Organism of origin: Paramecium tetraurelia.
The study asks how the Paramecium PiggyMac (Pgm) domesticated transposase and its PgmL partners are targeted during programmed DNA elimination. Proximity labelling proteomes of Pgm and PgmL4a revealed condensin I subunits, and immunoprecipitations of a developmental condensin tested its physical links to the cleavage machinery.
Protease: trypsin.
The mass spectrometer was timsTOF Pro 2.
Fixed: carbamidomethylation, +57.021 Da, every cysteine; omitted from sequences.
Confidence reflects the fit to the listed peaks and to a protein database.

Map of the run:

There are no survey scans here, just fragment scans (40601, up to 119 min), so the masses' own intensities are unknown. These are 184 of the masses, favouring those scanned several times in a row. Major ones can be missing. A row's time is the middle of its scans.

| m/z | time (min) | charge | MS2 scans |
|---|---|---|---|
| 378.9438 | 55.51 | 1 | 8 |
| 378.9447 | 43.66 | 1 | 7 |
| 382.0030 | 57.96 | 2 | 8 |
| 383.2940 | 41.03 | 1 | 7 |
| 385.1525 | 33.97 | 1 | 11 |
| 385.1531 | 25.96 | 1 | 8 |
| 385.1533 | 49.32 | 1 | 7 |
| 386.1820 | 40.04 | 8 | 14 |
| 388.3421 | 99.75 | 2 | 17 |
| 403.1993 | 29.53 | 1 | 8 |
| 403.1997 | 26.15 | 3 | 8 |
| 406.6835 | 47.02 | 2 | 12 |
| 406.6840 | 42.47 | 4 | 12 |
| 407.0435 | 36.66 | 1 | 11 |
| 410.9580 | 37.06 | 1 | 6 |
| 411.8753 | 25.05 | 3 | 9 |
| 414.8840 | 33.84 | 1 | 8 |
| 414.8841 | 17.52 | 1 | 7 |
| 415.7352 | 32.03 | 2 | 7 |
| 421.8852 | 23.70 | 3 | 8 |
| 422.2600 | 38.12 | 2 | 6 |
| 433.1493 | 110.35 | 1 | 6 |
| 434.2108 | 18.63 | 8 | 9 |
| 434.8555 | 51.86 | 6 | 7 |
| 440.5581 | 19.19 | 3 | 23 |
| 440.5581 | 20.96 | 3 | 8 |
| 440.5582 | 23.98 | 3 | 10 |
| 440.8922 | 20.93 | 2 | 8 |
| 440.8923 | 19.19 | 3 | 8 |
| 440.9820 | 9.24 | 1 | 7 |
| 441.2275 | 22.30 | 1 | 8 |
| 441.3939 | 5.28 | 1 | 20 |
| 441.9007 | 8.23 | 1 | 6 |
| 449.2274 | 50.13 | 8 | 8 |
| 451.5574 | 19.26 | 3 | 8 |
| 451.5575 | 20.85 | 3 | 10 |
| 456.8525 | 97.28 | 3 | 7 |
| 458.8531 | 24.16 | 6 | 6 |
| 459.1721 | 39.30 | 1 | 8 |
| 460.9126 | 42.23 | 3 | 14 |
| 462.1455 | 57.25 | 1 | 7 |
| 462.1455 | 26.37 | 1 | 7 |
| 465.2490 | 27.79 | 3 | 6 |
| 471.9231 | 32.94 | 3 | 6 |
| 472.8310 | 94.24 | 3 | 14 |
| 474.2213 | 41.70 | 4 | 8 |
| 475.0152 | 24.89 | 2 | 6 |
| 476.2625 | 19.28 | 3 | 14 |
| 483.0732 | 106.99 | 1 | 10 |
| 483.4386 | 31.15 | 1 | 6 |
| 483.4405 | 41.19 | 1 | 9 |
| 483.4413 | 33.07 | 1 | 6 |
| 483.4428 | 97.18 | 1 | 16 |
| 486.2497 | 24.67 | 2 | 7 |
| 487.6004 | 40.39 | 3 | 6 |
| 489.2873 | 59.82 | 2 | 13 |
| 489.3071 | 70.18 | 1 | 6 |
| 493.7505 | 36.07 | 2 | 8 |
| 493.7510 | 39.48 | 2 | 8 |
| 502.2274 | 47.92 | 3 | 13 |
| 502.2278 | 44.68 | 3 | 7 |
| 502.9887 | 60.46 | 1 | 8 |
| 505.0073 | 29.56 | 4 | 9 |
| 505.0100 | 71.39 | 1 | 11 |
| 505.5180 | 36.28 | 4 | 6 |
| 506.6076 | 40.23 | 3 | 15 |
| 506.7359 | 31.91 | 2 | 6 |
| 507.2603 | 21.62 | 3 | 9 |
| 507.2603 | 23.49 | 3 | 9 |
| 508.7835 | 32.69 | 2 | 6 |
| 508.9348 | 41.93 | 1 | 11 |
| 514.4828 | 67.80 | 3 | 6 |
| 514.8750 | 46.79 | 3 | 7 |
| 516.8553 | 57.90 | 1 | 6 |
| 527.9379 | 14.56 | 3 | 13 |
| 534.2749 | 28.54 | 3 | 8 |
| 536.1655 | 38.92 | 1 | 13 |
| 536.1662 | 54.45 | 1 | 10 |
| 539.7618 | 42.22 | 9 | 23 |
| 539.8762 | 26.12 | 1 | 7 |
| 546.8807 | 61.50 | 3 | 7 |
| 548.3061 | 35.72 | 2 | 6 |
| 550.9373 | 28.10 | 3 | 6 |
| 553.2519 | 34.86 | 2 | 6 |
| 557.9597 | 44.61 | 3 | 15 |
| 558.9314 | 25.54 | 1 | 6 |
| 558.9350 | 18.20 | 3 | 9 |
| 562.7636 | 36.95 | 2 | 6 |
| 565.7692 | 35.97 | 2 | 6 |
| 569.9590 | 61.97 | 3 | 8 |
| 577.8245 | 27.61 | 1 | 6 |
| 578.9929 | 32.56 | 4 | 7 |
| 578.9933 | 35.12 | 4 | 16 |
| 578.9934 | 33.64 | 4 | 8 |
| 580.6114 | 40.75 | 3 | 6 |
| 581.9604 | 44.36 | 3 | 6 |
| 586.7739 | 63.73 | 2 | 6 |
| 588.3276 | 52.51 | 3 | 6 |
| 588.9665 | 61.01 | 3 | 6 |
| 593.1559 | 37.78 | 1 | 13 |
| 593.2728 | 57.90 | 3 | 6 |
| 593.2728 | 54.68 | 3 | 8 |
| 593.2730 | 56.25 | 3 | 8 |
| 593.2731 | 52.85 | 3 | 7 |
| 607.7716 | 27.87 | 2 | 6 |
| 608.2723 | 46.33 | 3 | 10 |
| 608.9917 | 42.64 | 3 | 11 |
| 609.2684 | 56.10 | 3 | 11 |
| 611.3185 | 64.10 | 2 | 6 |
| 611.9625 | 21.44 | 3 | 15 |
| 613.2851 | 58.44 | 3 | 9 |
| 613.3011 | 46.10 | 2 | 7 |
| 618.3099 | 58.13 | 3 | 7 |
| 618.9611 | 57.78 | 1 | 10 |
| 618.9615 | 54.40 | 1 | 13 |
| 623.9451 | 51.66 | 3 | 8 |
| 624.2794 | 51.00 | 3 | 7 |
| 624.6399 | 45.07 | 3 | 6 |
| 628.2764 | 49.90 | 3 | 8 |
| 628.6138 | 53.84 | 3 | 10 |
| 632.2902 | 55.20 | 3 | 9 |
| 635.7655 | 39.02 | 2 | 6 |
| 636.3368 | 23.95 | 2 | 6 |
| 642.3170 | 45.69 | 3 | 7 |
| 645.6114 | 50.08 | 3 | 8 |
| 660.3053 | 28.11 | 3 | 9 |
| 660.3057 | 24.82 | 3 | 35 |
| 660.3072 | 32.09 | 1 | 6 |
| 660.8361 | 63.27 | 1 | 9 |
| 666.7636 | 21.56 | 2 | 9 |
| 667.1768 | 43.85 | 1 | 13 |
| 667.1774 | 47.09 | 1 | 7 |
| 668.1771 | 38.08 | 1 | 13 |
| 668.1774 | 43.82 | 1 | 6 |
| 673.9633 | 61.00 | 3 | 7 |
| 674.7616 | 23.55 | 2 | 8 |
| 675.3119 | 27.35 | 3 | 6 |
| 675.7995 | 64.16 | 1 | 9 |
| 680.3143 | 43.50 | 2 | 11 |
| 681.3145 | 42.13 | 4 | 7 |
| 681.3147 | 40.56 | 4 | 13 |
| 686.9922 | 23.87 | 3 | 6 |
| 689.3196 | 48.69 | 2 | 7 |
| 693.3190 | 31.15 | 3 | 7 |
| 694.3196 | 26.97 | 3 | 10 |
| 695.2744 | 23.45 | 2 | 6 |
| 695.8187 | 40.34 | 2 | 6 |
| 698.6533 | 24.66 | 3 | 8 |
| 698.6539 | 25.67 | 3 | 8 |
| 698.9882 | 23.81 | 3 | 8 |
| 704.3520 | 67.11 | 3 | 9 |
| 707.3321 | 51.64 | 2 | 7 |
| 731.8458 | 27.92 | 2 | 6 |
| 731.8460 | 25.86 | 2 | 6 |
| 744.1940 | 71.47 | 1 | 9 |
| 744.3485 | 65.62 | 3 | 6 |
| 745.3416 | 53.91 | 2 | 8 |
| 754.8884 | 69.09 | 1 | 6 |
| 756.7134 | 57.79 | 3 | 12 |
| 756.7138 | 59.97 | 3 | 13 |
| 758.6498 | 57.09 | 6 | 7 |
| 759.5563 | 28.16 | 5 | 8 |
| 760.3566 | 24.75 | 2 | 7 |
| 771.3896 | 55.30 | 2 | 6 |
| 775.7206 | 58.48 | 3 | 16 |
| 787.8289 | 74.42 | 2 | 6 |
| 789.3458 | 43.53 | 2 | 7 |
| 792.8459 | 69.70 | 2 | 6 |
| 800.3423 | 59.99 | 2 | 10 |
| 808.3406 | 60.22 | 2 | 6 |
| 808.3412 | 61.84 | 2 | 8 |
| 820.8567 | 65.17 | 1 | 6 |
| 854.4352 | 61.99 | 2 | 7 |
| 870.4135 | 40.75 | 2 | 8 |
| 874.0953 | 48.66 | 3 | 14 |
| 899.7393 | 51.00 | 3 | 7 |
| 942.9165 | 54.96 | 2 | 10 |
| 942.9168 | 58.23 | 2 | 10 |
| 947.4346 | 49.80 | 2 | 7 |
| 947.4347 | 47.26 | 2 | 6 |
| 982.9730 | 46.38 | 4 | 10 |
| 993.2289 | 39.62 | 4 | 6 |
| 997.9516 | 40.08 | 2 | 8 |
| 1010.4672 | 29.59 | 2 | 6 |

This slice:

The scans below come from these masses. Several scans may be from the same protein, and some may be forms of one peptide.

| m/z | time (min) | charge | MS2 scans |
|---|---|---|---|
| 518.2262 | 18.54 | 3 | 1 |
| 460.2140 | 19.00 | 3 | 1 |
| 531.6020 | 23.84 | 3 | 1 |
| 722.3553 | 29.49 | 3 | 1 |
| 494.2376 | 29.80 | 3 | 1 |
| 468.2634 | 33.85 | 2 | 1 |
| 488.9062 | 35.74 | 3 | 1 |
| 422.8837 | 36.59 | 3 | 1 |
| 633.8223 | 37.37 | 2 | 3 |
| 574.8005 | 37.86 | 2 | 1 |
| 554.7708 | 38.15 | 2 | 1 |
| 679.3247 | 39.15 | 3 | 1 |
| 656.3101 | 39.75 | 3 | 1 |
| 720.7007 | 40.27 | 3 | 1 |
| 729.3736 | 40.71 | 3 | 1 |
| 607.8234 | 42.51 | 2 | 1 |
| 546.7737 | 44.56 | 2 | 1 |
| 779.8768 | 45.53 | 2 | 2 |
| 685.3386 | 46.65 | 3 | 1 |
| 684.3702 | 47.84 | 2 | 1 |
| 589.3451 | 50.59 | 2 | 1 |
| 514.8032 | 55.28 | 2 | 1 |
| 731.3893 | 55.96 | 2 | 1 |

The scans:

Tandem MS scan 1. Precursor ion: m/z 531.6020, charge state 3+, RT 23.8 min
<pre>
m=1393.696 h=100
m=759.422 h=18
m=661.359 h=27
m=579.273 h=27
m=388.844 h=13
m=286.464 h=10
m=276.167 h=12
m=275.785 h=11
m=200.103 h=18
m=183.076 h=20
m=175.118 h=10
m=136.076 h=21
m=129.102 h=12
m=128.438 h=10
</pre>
Matched peaks: y12 (1393.696), y5 (579.273), Imm-Y (136.076), b2-NH3 (183.076), b2 (200.103), y2 (276.167), y1 (175.118)
Proposed sequence: AQPPTKDYLSSETR (probable)
Source protein: ZZ-type domain-containing protein (GSPATT00039258001, A0D4L4)

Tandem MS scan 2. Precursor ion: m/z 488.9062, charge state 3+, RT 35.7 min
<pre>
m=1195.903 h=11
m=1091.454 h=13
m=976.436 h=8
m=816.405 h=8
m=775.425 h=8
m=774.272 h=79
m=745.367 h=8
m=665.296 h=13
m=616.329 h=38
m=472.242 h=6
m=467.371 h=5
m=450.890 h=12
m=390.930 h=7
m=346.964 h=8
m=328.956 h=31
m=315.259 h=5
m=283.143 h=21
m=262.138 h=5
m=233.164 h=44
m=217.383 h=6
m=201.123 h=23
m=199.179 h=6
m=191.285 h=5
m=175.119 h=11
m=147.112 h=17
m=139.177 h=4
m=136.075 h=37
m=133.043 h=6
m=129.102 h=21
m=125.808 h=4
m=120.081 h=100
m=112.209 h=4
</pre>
Matched peaks: Imm-F (120.081), a2 (233.164), y5 (616.329), y1-H2O (129.102), y1 (147.112), y9 (1091.454), y7 (816.405), y8 (976.436), y6 (745.367), Imm-C(cam) (133.043), y2 (262.138)
Proposed sequence: FIIDCAEPKEDK (secure)
Source protein: Large ribosomal subunit protein eL22 (GSPATT00021914001, A0E0C9)

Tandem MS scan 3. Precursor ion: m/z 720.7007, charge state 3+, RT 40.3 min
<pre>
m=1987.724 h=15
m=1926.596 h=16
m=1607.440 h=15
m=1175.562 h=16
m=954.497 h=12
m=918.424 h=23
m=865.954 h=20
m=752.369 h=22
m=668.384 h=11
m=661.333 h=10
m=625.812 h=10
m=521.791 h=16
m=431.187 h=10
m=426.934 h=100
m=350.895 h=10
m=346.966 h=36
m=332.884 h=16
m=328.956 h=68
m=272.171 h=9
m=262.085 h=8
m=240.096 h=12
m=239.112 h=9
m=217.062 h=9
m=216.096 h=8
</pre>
Matched peaks: y7 (918.424), y12^2 (752.369), y9 (1175.562), b4 (431.187)
Proposed sequence: SSQQLISQLKEEQQQTER (probable)
Source protein: a variant or close relative of ZZ-type domain-containing protein (GSPATT00039258001, A0D4L4)

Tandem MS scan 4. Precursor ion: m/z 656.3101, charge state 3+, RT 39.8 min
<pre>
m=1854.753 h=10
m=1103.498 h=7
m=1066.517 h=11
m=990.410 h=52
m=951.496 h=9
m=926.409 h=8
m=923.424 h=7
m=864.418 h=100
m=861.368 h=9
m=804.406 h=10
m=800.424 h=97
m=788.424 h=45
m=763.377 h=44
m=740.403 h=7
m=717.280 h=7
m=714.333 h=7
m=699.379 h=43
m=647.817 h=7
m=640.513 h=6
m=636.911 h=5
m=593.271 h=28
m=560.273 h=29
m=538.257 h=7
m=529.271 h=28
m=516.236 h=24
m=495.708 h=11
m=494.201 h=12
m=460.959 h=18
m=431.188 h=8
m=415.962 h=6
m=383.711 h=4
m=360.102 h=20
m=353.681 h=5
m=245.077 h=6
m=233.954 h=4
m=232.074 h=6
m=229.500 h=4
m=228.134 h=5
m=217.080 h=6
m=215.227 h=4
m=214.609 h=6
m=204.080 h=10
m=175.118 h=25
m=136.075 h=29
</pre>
Matched peaks: y8 (864.418), y8-CH4SO (800.424), b8 (990.410), y7 (763.377), y7-CH4SO (699.379), y5 (593.271), y5-CH4SO (529.271), y1 (175.118), b4 (516.236), y4 (494.201), b8^2 (495.708), a2 (204.080), b7 (861.368), b8-CH4SO (926.409), b7^2 (431.188), b9 (1103.498), b6 (714.333), b2 (232.074), y6^2 (353.681)
Proposed sequence: CAQRPTM(ox)EITGLVM(ox)GDR (secure)
Source protein: Altered inheritance of mitochondria protein 24, mitochondrial (GSPATT00029329001, A0BJI4)

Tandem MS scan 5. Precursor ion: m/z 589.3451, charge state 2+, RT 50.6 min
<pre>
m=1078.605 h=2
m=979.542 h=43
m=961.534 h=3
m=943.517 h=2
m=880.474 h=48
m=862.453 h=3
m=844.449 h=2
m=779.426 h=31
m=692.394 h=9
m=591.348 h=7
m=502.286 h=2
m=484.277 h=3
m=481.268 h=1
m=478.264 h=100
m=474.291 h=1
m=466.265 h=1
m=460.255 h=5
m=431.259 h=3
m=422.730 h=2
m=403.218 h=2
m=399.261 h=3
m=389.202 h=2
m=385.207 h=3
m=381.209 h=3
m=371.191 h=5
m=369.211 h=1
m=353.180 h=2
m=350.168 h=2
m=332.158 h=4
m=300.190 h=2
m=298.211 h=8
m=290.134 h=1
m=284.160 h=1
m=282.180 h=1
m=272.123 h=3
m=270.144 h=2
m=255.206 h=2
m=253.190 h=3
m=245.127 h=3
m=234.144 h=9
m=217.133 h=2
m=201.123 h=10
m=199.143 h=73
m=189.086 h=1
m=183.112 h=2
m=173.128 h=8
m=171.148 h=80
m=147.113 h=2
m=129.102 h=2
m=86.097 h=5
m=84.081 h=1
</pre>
Matched peaks: y4 (478.264), a2 (171.148), b2 (199.143), y8 (880.474), y9 (979.542), y7 (779.426), internal VT (201.123), y2 (234.144), y6 (692.394), internal VT-CO (173.128), b3 (298.211), y5 (591.348), y4-H2O (460.255), Imm-L/I (86.097), internal PFS (332.158), y3 (381.209), b4 (399.261), internal TST-H2O (272.123), y9-H2O (961.534), internal PF (245.127), y10 (1078.605), internal PF-CO (217.133), internal VTST (389.202), internal VVT (300.190), internal VT-H2O (183.112), internal TSTI (403.218), y1 (147.113), y1-H2O (129.102), internal TST (290.134), y9-H2O^2 (481.268), Imm-K-NH3 (84.081), internal VVT-H2O (282.180), internal TS (189.086)
Proposed sequence: VVVTSTIPFSK (secure)
Source protein: Large ribosomal subunit protein eL22 (GSPATT00021914001, A0E0C9)

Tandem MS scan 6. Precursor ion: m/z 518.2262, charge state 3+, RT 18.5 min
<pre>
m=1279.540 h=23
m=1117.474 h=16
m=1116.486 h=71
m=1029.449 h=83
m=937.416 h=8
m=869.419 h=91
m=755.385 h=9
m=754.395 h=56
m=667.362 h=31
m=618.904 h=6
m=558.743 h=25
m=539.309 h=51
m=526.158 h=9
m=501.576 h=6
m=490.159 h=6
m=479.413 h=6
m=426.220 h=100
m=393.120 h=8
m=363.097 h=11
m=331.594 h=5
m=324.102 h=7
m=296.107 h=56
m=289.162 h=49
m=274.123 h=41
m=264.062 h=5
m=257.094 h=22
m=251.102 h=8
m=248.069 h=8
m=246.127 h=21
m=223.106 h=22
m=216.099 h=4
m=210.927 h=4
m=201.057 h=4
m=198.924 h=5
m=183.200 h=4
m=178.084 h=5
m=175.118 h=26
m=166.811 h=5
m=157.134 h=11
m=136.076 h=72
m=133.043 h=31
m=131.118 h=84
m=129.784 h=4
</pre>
Matched peaks: y3 (426.220), y7 (869.419), y8 (1029.449), Imm-Y (136.076), y9 (1116.486), y6 (754.395), internal CY-CO (296.107), y4 (539.309), y2 (289.162), b2 (274.123), y5 (667.362), Imm-C(cam) (133.043), y1 (175.118), y9^2 (558.743), y10 (1279.540), internal YS-CO (223.106), a2 (246.127), internal SCD (363.097), internal YSCD (526.158), internal SC (248.069), internal YS (251.102), internal CY (324.102), internal SQ (216.099)
Proposed sequence: LCYSCDSQIHNR (secure)
Source protein: ZZ-type domain-containing protein (GSPATT00039258001, A0D4L4)

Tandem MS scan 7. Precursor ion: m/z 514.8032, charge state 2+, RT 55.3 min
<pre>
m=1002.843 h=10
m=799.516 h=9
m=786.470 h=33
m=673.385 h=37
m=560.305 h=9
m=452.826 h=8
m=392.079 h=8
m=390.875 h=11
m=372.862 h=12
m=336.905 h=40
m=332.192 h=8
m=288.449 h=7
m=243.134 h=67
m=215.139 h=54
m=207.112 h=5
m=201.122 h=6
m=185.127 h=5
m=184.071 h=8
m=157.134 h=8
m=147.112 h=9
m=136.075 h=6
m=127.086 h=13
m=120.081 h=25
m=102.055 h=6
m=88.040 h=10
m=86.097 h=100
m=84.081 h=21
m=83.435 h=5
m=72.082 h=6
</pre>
Matched peaks: Imm-L/I (86.097), b2 (243.134), a2 (215.139), y6 (673.385), y7 (786.470), Imm-K-NH3 (84.081), Imm-D (88.040), y1 (147.112), y5 (560.305), y3 (332.192), y2-NH3 (201.122), Imm-E (102.055)
Proposed sequence: LEIIDLNAK (secure)
Source protein: Uncharacterized protein (GSPATT00008564001, A0CMR8)

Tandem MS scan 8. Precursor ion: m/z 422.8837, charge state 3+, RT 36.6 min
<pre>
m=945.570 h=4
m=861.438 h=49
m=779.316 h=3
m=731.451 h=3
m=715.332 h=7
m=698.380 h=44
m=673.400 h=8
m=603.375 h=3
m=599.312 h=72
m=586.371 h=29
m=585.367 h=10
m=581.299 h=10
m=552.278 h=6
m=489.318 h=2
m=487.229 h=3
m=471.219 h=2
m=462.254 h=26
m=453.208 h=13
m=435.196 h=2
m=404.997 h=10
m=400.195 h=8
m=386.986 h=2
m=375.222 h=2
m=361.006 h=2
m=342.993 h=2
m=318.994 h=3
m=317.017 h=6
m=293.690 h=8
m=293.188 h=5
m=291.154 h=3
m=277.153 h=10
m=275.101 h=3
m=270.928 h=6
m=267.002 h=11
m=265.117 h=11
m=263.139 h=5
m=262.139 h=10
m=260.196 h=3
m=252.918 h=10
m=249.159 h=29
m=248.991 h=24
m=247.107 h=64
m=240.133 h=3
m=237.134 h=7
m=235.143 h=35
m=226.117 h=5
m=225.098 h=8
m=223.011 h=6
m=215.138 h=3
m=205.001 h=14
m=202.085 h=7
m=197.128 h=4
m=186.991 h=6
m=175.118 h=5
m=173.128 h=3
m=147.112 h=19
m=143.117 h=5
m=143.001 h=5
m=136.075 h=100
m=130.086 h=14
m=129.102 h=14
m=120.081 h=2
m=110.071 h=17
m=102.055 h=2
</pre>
Matched peaks: Imm-Y (136.075), y5 (599.312), y7 (861.438), y6 (698.380), internal YV-CO (235.143), internal YL-CO (249.159), y4 (462.254), y1 (147.112), Imm-H (110.071), y1-H2O (129.102), y1-NH3 (130.086), internal HSLD (453.208), a2 (265.117), internal YL (277.153), y5-H2O (581.299), y2 (262.139), internal HS (225.098), internal YVH (400.195), internal VH (237.134), internal YV (263.139), y5-H2O^2 (291.154), b2-H2O (275.101), internal YVHS (487.229), y3 (375.222), a1 (102.055)
Proposed sequence: EYLYVHSLDK (secure)
Source protein: Large ribosomal subunit protein eL22 (GSPATT00021914001, A0E0C9)

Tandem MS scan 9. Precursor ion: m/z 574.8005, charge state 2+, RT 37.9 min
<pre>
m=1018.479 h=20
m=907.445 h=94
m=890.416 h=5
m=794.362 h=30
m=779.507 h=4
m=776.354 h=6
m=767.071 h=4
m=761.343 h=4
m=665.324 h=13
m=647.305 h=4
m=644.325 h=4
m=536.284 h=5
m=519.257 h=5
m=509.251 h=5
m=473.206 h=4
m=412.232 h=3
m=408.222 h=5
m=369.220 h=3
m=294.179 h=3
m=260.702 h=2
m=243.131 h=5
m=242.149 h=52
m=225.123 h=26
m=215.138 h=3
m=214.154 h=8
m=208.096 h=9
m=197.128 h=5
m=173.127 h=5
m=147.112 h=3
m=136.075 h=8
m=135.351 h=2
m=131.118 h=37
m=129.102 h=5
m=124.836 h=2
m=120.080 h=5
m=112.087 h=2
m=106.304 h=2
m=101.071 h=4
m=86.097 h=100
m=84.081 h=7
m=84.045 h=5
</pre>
Matched peaks: Imm-L/I (86.097), y7 (907.445), b2 (242.149), y6 (794.362), b2-NH3 (225.123), y8-NH3 (1018.479), y5 (665.324), a2 (214.154), Imm-K-NH3 (84.081), y6-H2O (776.354), y4 (536.284), y1-H2O (129.102), y3 (408.222), y4-NH3 (519.257), internal LE (243.131), y8-H2O^2 (509.251), Imm-F (120.080), Imm-E-H2O (84.045), y7-NH3 (890.416), Imm-Q (101.071), y5-H2O (647.305), y2 (294.179), y1 (147.112), internal LE-CO (215.138)
Proposed sequence: LQLEEQNFK (secure)
Source protein: Altered inheritance of mitochondria protein 24, mitochondrial (GSPATT00029329001, A0BJI4)

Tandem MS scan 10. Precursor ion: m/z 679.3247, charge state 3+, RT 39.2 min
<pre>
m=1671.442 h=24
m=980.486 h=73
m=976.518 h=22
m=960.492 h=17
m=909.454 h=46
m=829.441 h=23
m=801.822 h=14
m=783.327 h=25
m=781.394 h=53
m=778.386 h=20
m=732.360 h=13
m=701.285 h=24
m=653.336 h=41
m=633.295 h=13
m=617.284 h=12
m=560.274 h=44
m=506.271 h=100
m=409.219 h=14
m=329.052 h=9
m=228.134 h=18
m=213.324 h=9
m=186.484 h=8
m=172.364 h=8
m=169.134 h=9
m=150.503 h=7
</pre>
Matched peaks: y4 (506.271), y8 (980.486), y6 (781.394), y7 (909.454), y5 (653.336), b7-NH3 (783.327), b6 (701.285), internal VQ (228.134), y3 (409.219)
Proposed sequence: QNDTQNVQQAQQFPAYR (probable)
Source protein: Altered inheritance of mitochondria protein 24, mitochondrial (GSPATT00029329001, A0BJI4)

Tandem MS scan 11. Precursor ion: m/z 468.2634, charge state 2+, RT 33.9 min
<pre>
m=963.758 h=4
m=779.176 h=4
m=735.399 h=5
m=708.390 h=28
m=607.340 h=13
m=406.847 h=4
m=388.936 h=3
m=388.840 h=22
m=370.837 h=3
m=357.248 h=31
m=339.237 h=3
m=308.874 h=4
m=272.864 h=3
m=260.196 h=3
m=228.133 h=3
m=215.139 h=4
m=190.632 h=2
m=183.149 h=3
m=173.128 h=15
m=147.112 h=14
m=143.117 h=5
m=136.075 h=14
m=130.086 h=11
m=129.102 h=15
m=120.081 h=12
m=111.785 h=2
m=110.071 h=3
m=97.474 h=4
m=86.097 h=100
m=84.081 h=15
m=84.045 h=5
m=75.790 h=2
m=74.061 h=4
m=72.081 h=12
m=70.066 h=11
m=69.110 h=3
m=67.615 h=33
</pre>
Matched peaks: Imm-L/I (86.097), y3 (357.248), y6 (708.390), y1-H2O (129.102), Imm-K-NH3 (84.081), Imm-Y (136.075), y1 (147.112), y5 (607.340), Imm-P (70.066), y1-NH3 (130.086), internal LT (215.139), Imm-T (74.061), y3-H2O (339.237), b3 (228.133), y2 (260.196)
Proposed sequence: GGLTSYPIK (probable)
Source protein: Translocon Sec61/SecY plug domain-containing protein (GSPATT00036723001, A0CAX5)

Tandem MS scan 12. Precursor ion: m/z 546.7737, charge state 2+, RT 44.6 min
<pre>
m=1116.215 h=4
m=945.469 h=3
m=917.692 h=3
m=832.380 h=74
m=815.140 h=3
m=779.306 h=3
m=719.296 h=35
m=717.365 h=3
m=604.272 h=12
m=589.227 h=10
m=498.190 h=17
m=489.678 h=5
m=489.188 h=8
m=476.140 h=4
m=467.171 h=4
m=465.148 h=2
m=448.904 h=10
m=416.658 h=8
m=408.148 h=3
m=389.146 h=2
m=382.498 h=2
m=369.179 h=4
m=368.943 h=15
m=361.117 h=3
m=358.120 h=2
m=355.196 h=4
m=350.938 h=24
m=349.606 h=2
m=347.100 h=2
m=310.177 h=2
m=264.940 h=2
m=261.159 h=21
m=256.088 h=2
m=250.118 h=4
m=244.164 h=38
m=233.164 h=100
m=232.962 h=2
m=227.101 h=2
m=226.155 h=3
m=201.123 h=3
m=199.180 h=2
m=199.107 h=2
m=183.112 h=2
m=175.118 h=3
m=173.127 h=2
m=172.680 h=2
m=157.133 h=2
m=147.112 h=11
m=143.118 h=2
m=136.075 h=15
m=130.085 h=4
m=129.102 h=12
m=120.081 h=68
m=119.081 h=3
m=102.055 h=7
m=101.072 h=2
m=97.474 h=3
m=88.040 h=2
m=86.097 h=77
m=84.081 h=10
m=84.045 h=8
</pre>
Compared with scan 2, the neutral mass is about 372.16 Da lighter. Recurring here: scan 2's y1. Shifted by that mass: that scan's y5 to 244.164 (y2 here), y8 to 604.272 (y5 here), y9 to 719.296 (y6 here).
Matched peaks: a2 (233.164), Imm-L/I (86.097), y7 (832.380), Imm-F (120.081), y2 (244.164), y6 (719.296), b2 (261.159), y5 (604.272), y1-H2O (129.102), y1 (147.112), Imm-K-NH3 (84.081), Imm-E-H2O (84.045), Imm-E (102.055), y3-H2O (355.196), internal DCAE (476.140), y1-NH3 (130.085), y8 (945.469), y2-H2O (226.155), internal CAE (361.117), internal DCA (347.100), Imm-D (88.040), internal IDC (389.146), internal EP-CO (199.107), internal EP (227.101)
Proposed sequence: FIIDCAEPK (secure)
Source protein: Large ribosomal subunit protein eL22 (GSPATT00021914001, A0E0C9)

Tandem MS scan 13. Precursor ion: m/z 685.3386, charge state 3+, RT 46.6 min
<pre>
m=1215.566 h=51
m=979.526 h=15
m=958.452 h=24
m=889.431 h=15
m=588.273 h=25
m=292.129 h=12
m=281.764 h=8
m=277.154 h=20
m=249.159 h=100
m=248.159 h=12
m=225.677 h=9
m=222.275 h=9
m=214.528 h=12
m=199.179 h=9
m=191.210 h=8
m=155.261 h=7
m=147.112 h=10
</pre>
Matched peaks: a2 (249.159), y11 (1215.566), y8 (958.452), b2 (277.154), y16^2 (889.431), y2 (248.159), internal YQ (292.129), y1 (147.112)
Proposed sequence: YISAYQISGLHCNGEITK (probable)
Source protein: Altered inheritance of mitochondria protein 24, mitochondrial (GSPATT00029329001, A0BJI4)

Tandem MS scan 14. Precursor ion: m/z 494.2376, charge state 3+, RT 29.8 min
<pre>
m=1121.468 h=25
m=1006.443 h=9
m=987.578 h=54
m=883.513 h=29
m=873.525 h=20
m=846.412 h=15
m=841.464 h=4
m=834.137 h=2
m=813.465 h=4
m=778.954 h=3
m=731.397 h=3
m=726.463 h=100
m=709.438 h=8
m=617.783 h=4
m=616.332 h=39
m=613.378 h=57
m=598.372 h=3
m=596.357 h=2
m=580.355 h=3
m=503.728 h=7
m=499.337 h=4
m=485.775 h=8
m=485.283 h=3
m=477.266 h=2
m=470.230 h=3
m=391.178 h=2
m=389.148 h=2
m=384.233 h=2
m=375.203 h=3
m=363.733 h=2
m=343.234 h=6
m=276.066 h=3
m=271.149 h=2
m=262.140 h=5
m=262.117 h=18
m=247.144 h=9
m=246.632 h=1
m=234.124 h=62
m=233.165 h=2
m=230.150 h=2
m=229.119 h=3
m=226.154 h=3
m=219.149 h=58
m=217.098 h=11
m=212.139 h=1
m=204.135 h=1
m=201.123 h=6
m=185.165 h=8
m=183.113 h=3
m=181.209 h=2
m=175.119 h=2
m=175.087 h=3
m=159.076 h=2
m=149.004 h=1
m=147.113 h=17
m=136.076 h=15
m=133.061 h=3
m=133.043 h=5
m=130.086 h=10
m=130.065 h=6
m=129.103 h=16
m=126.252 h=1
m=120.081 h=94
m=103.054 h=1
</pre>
Matched peaks: Imm-F (120.081), a2 (219.149), y5 (616.332), y9 (1121.468), y1 (147.113), y1-H2O (129.103), y7 (846.412), y1-NH3 (130.086), y8 (1006.443), b2 (247.144), y8^2 (503.728), Imm-C(cam) (133.043), y2 (262.140), y10^2 (617.783), internal IDC (389.148), y3 (391.178)
Proposed sequence: FVIDCTEPKEDK (secure)
Source protein: a variant or close relative of Large ribosomal subunit protein eL22 (GSPATT00021914001, A0E0C9)

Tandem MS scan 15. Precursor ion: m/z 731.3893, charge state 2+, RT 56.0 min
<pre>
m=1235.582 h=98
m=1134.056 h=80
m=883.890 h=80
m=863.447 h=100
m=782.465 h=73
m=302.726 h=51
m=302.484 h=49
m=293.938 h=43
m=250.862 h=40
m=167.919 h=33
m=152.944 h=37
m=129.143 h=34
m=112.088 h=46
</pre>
Matched peaks: y8 (863.447), b7 (782.465), Imm-R-NH3 (112.088)
Proposed sequence: VEVRNLAMTNASR as its M+1 isotope (uncertain)
Source protein: TOG domain-containing protein (GSPATT00017081001, A0DI43), if the peptide is right

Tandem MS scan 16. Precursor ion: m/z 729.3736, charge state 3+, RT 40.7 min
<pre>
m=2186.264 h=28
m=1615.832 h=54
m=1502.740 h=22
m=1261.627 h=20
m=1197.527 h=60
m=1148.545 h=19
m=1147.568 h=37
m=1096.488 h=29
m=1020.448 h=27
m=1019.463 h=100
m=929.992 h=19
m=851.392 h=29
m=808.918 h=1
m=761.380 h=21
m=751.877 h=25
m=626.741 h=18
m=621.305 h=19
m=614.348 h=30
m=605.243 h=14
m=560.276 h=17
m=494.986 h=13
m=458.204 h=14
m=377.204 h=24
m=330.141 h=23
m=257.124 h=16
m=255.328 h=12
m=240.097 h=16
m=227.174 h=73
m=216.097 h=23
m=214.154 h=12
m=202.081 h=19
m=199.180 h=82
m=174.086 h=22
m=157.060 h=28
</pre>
Matched peaks: y8 (1019.463), y13 (1615.832), y9 (1147.568), y12^2 (751.877), y3 (377.204), b3 (330.141), a2 (174.086), y12 (1502.740), y6 (761.380), b2 (202.081), b4 (458.204)
Proposed sequence: NSQQLINQLKEEQQQTEK (secure)
Source protein: a variant or close relative of ZZ-type domain-containing protein (GSPATT00039258001, A0D4L4)

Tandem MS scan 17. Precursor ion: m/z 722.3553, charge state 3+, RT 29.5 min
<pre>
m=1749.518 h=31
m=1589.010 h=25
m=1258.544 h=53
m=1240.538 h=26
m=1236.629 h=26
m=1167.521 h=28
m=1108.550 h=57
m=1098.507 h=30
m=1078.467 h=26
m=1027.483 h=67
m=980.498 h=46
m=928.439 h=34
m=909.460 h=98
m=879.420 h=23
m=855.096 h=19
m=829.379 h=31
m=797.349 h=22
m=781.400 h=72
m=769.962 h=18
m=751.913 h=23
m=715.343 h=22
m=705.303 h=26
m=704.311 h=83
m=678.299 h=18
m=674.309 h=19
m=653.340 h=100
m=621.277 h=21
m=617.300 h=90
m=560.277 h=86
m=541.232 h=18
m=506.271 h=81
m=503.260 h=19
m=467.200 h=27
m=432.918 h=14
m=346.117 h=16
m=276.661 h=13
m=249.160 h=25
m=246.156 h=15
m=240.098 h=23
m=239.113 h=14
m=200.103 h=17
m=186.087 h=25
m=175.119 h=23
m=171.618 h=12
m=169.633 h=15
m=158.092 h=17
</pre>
Matched peaks: y5 (653.340), y7 (909.460), y4 (506.271), y6 (781.400), y9 (1108.550), y8 (980.498), b8 (928.439), b7 (829.379), y10 (1236.629), y1 (175.119), b6 (715.343), y1-NH3 (158.092)
Proposed sequence: KQNDTQNVQQAQQFPAYR as its M+1 isotope (secure)
Source protein: Altered inheritance of mitochondria protein 24, mitochondrial (GSPATT00029329001, A0BJI4)

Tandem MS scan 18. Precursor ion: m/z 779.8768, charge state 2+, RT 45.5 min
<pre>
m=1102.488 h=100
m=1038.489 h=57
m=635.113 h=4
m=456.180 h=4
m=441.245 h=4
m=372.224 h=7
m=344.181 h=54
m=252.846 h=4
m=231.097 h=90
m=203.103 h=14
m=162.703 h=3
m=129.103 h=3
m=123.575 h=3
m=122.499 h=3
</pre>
Matched peaks: y8 (1102.488), b2 (231.097), y8-CH4SO (1038.489), b3 (344.181), a2 (203.103), y1-H2O (129.103)
Proposed sequence: TEIIPYQEM(ox)YQK (probable)
Source protein: ZZ-type domain-containing protein (GSPATT00039258001, A0D4L4)

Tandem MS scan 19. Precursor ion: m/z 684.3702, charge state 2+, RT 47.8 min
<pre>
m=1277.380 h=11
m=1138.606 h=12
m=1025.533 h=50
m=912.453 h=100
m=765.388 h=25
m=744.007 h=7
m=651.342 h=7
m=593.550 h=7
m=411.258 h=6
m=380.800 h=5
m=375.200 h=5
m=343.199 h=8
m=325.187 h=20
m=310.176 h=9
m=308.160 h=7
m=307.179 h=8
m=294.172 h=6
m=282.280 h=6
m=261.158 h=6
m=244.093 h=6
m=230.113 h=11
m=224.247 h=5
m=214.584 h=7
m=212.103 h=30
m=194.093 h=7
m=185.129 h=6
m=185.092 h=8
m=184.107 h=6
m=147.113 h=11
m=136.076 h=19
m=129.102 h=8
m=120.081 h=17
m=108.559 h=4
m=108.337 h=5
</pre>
Matched peaks: y8 (912.453), y9 (1025.533), b2-H2O (212.103), y7 (765.388), b3-H2O (325.187), Imm-Y (136.076), Imm-F (120.081), y10 (1138.606), b2 (230.113), y1 (147.113), y2 (310.176), y1-H2O (129.102), b3 (343.199), y6 (651.342), internal IF (261.158), internal IFN (375.200)
Proposed sequence: QTIIFNNGAVYK (secure)
Source protein: Altered inheritance of mitochondria protein 24, mitochondrial (GSPATT00029329001, A0BJI4)

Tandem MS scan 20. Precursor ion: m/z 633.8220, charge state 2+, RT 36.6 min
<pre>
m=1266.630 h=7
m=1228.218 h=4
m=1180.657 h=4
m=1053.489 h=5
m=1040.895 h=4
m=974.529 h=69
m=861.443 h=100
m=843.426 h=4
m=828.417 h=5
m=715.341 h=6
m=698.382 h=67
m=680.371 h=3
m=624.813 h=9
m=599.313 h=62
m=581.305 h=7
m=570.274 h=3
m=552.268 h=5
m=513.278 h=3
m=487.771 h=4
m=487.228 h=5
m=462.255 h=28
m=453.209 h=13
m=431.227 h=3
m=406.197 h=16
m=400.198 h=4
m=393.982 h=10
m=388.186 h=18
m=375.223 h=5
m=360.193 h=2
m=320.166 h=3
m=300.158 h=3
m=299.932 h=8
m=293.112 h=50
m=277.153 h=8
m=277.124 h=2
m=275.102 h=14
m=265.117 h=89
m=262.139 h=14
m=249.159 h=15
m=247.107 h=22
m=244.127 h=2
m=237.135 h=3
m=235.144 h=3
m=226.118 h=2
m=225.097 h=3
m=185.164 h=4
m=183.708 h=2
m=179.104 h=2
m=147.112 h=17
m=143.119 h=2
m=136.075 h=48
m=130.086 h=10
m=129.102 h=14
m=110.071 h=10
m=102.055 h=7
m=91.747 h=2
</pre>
The same neutral mass as scan 8, in a different charge state and at about the same time. The peaks in common include that scan's y1, y2, y3, y4, y5, y6 and y7.
Matched peaks: y7 (861.443), a2 (265.117), y8 (974.529), y6 (698.382), y5 (599.313), b2 (293.112), Imm-Y (136.075), y4 (462.255), b3-H2O (388.186), y1 (147.112), b3 (406.197), internal YL-CO (249.159), y1-H2O (129.102), y2 (262.139), b2-H2O (275.102), internal HSLD (453.209), Imm-H (110.071), y1-NH3 (130.086), prec-H2O^2 (624.813), internal YL (277.153), prec (1266.630), y5-H2O (581.305), a1 (102.055), y3 (375.223), internal YVHS (487.228), y7-H2O (843.426), internal YVH (400.198), y8^2 (487.771), internal HS (225.097), y6-H2O (680.371), internal LYVH (513.278), y7^2 (431.227), internal VH (237.135), y5^2 (300.158), y2-H2O (244.127)
Proposed sequence: EYLYVHSLDK (secure)
Source protein: Large ribosomal subunit protein eL22 (GSPATT00021914001, A0E0C9)

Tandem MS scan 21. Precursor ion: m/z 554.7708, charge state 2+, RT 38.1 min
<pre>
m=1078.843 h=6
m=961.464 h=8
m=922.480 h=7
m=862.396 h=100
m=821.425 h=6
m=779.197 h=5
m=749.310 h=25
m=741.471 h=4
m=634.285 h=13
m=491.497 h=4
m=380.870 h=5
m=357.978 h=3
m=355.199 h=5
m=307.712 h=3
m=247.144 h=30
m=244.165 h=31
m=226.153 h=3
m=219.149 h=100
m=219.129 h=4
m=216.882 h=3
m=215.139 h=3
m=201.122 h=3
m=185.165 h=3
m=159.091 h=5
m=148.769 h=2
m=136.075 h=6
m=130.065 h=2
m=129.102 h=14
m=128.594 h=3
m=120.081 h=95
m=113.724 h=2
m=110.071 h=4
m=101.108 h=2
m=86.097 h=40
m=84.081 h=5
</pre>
Relative to scan 14, the neutral mass is about 372.16 Da lighter. The peaks in common include scan 14's b2. Shifted by that mass: scan 14's y5 to 244.165 (y2 here), y8 to 634.285 (y5 here), y9 to 749.310 (y6 here).
Matched peaks: y7 (862.396), a2 (219.149), Imm-F (120.081), Imm-L/I (86.097), y2 (244.165), b2 (247.144), y6 (749.310), y1-H2O (129.102), y5 (634.285), y8 (961.464), y3-H2O (355.199), Imm-K-NH3 (84.081), y2-H2O (226.153), Imm-K (101.108)
Proposed sequence: FVIDCTEPK (secure)
Source protein: a variant or close relative of Large ribosomal subunit protein eL22 (GSPATT00021914001, A0E0C9)

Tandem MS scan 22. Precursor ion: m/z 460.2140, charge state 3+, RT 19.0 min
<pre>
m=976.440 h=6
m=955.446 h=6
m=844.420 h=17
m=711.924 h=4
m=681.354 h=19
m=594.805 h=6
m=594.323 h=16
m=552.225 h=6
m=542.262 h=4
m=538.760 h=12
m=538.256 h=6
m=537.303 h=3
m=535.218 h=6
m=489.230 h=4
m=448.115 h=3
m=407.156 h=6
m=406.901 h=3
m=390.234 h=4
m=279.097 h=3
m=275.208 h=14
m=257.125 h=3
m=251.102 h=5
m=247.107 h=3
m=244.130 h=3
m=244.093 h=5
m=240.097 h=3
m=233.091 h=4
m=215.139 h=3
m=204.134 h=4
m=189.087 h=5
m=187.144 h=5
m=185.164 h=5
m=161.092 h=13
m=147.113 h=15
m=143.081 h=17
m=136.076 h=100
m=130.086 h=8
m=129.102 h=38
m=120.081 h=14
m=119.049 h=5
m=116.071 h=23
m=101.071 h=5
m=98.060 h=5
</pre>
Matched peaks: Imm-Y (136.076), y1-H2O (129.102), y6 (681.354), y7 (844.420), y5 (594.323), y1 (147.113), Imm-F (120.081), y2 (275.208), y1-NH3 (130.086), b4 (535.218), y8-NH3 (955.446), b3 (407.156), a2 (251.102), Imm-Q (101.071), internal DQ (244.093), y3 (390.234), y9-NH3^2 (542.262), y4 (537.303), b2 (279.097), internal DK (244.130), internal QQ (257.125)
Proposed sequence: YDQQYSGFDKK (secure)
Source protein: ZZ-type domain-containing protein (GSPATT00039258001, A0D4L4)

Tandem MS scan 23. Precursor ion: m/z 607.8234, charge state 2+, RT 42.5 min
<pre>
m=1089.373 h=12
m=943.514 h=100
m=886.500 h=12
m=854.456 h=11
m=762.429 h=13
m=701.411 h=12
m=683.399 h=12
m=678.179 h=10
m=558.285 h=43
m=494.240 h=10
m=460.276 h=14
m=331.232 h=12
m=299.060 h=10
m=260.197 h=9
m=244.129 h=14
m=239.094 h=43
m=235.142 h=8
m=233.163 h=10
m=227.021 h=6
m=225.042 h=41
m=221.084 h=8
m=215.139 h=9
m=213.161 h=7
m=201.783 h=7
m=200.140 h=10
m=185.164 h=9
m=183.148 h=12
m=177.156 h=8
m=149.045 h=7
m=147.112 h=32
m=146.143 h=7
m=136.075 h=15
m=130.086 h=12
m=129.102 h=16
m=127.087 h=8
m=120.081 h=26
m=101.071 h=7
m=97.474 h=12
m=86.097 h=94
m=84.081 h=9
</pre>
Matched peaks: y9 (943.514), Imm-L/I (86.097), y1 (147.112), y1-H2O (129.102), y4 (460.276), a3 (244.129), y6-H2O (683.399), y6 (701.411), y1-NH3 (130.086), y8 (886.500), y3 (331.232), Imm-K-NH3 (84.081), y2 (260.197), Imm-Q (101.071)
Proposed sequence: DGVGNAQIEALK (secure)
Source protein: Chromosome undetermined scaffold_68, whole genome shotgun sequence (PTIWI08, Q3SE52)

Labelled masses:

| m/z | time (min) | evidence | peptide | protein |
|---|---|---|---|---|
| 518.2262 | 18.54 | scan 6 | LCYSCDSQIHNR | ZZ-type domain-containing protein (A0D4L4) |
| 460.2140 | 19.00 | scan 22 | YDQQYSGFDKK | ZZ-type domain-containing protein (A0D4L4) |
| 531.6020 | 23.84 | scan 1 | AQPPTKDYLSSETR | ZZ-type domain-containing protein (A0D4L4) |
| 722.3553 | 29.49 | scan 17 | KQNDTQNVQQAQQFPAYR as its M+1 isotope | Altered inheritance of mitochondria protein 24, mitochondrial (A0BJI4) |
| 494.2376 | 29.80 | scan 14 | FVIDCTEPKEDK | a variant or close relative of Large ribosomal subunit protein eL22 (A0E0C9) |
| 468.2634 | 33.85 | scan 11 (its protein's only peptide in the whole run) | GGLTSYPIK | Translocon Sec61/SecY plug domain-containing protein (A0CAX5) (rests on one peptide) |
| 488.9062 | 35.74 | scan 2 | FIIDCAEPKEDK | Large ribosomal subunit protein eL22 (A0E0C9) |
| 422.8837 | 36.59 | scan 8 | EYLYVHSLDK | Large ribosomal subunit protein eL22 (A0E0C9) |
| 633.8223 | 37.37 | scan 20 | EYLYVHSLDK | Large ribosomal subunit protein eL22 (A0E0C9) |
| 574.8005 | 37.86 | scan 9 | LQLEEQNFK | Altered inheritance of mitochondria protein 24, mitochondrial (A0BJI4) |
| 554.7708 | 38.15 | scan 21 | FVIDCTEPK | a variant or close relative of Large ribosomal subunit protein eL22 (A0E0C9) |
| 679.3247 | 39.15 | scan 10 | QNDTQNVQQAQQFPAYR | Altered inheritance of mitochondria protein 24, mitochondrial (A0BJI4) |
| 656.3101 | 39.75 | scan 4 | CAQRPTM(ox)EITGLVM(ox)GDR | Altered inheritance of mitochondria protein 24, mitochondrial (A0BJI4) |
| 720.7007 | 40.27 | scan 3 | SSQQLISQLKEEQQQTER | a variant or close relative of ZZ-type domain-containing protein (A0D4L4) |
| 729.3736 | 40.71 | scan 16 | NSQQLINQLKEEQQQTEK | a variant or close relative of ZZ-type domain-containing protein (A0D4L4) |
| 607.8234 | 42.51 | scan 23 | DGVGNAQIEALK | PTIWI08 |
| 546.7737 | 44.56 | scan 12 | FIIDCAEPK | Large ribosomal subunit protein eL22 (A0E0C9) |
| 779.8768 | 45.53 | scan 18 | TEIIPYQEM(ox)YQK | ZZ-type domain-containing protein (A0D4L4) |
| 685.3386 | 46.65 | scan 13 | YISAYQISGLHCNGEITK | Altered inheritance of mitochondria protein 24, mitochondrial (A0BJI4) |
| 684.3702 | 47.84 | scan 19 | QTIIFNNGAVYK | Altered inheritance of mitochondria protein 24, mitochondrial (A0BJI4) |
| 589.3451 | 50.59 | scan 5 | VVVTSTIPFSK | Large ribosomal subunit protein eL22 (A0E0C9) |
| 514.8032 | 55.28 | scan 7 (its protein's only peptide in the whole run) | LEIIDLNAK | Uncharacterized protein (A0CMR8) (rests on one peptide) |
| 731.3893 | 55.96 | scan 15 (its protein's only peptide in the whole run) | VEVRNLAMTNASR as its M+1 isotope (uncertain) | TOG domain-containing protein (A0DI43), if the peptide is right (rests on one peptide) |

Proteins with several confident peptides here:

- Scans 1, 3, 6, 16, 18 and 22: 6 peptides of ZZ-type domain-containing protein (GSPATT00039258001, A0D4L4) or of its close relatives.
- Scans 2, 5, 8, 12, 14, 20 and 21: 6 peptides of Large ribosomal subunit protein eL22 (GSPATT00021914001, A0E0C9) or of its close relatives.
- Scans 4, 9, 10, 13, 17 and 19: 6 peptides of Altered inheritance of mitochondria protein 24, mitochondrial (GSPATT00029329001, A0BJI4). These scans cover residues 7-24, 111-128, 199-227 and 356-364 of its 373 residues.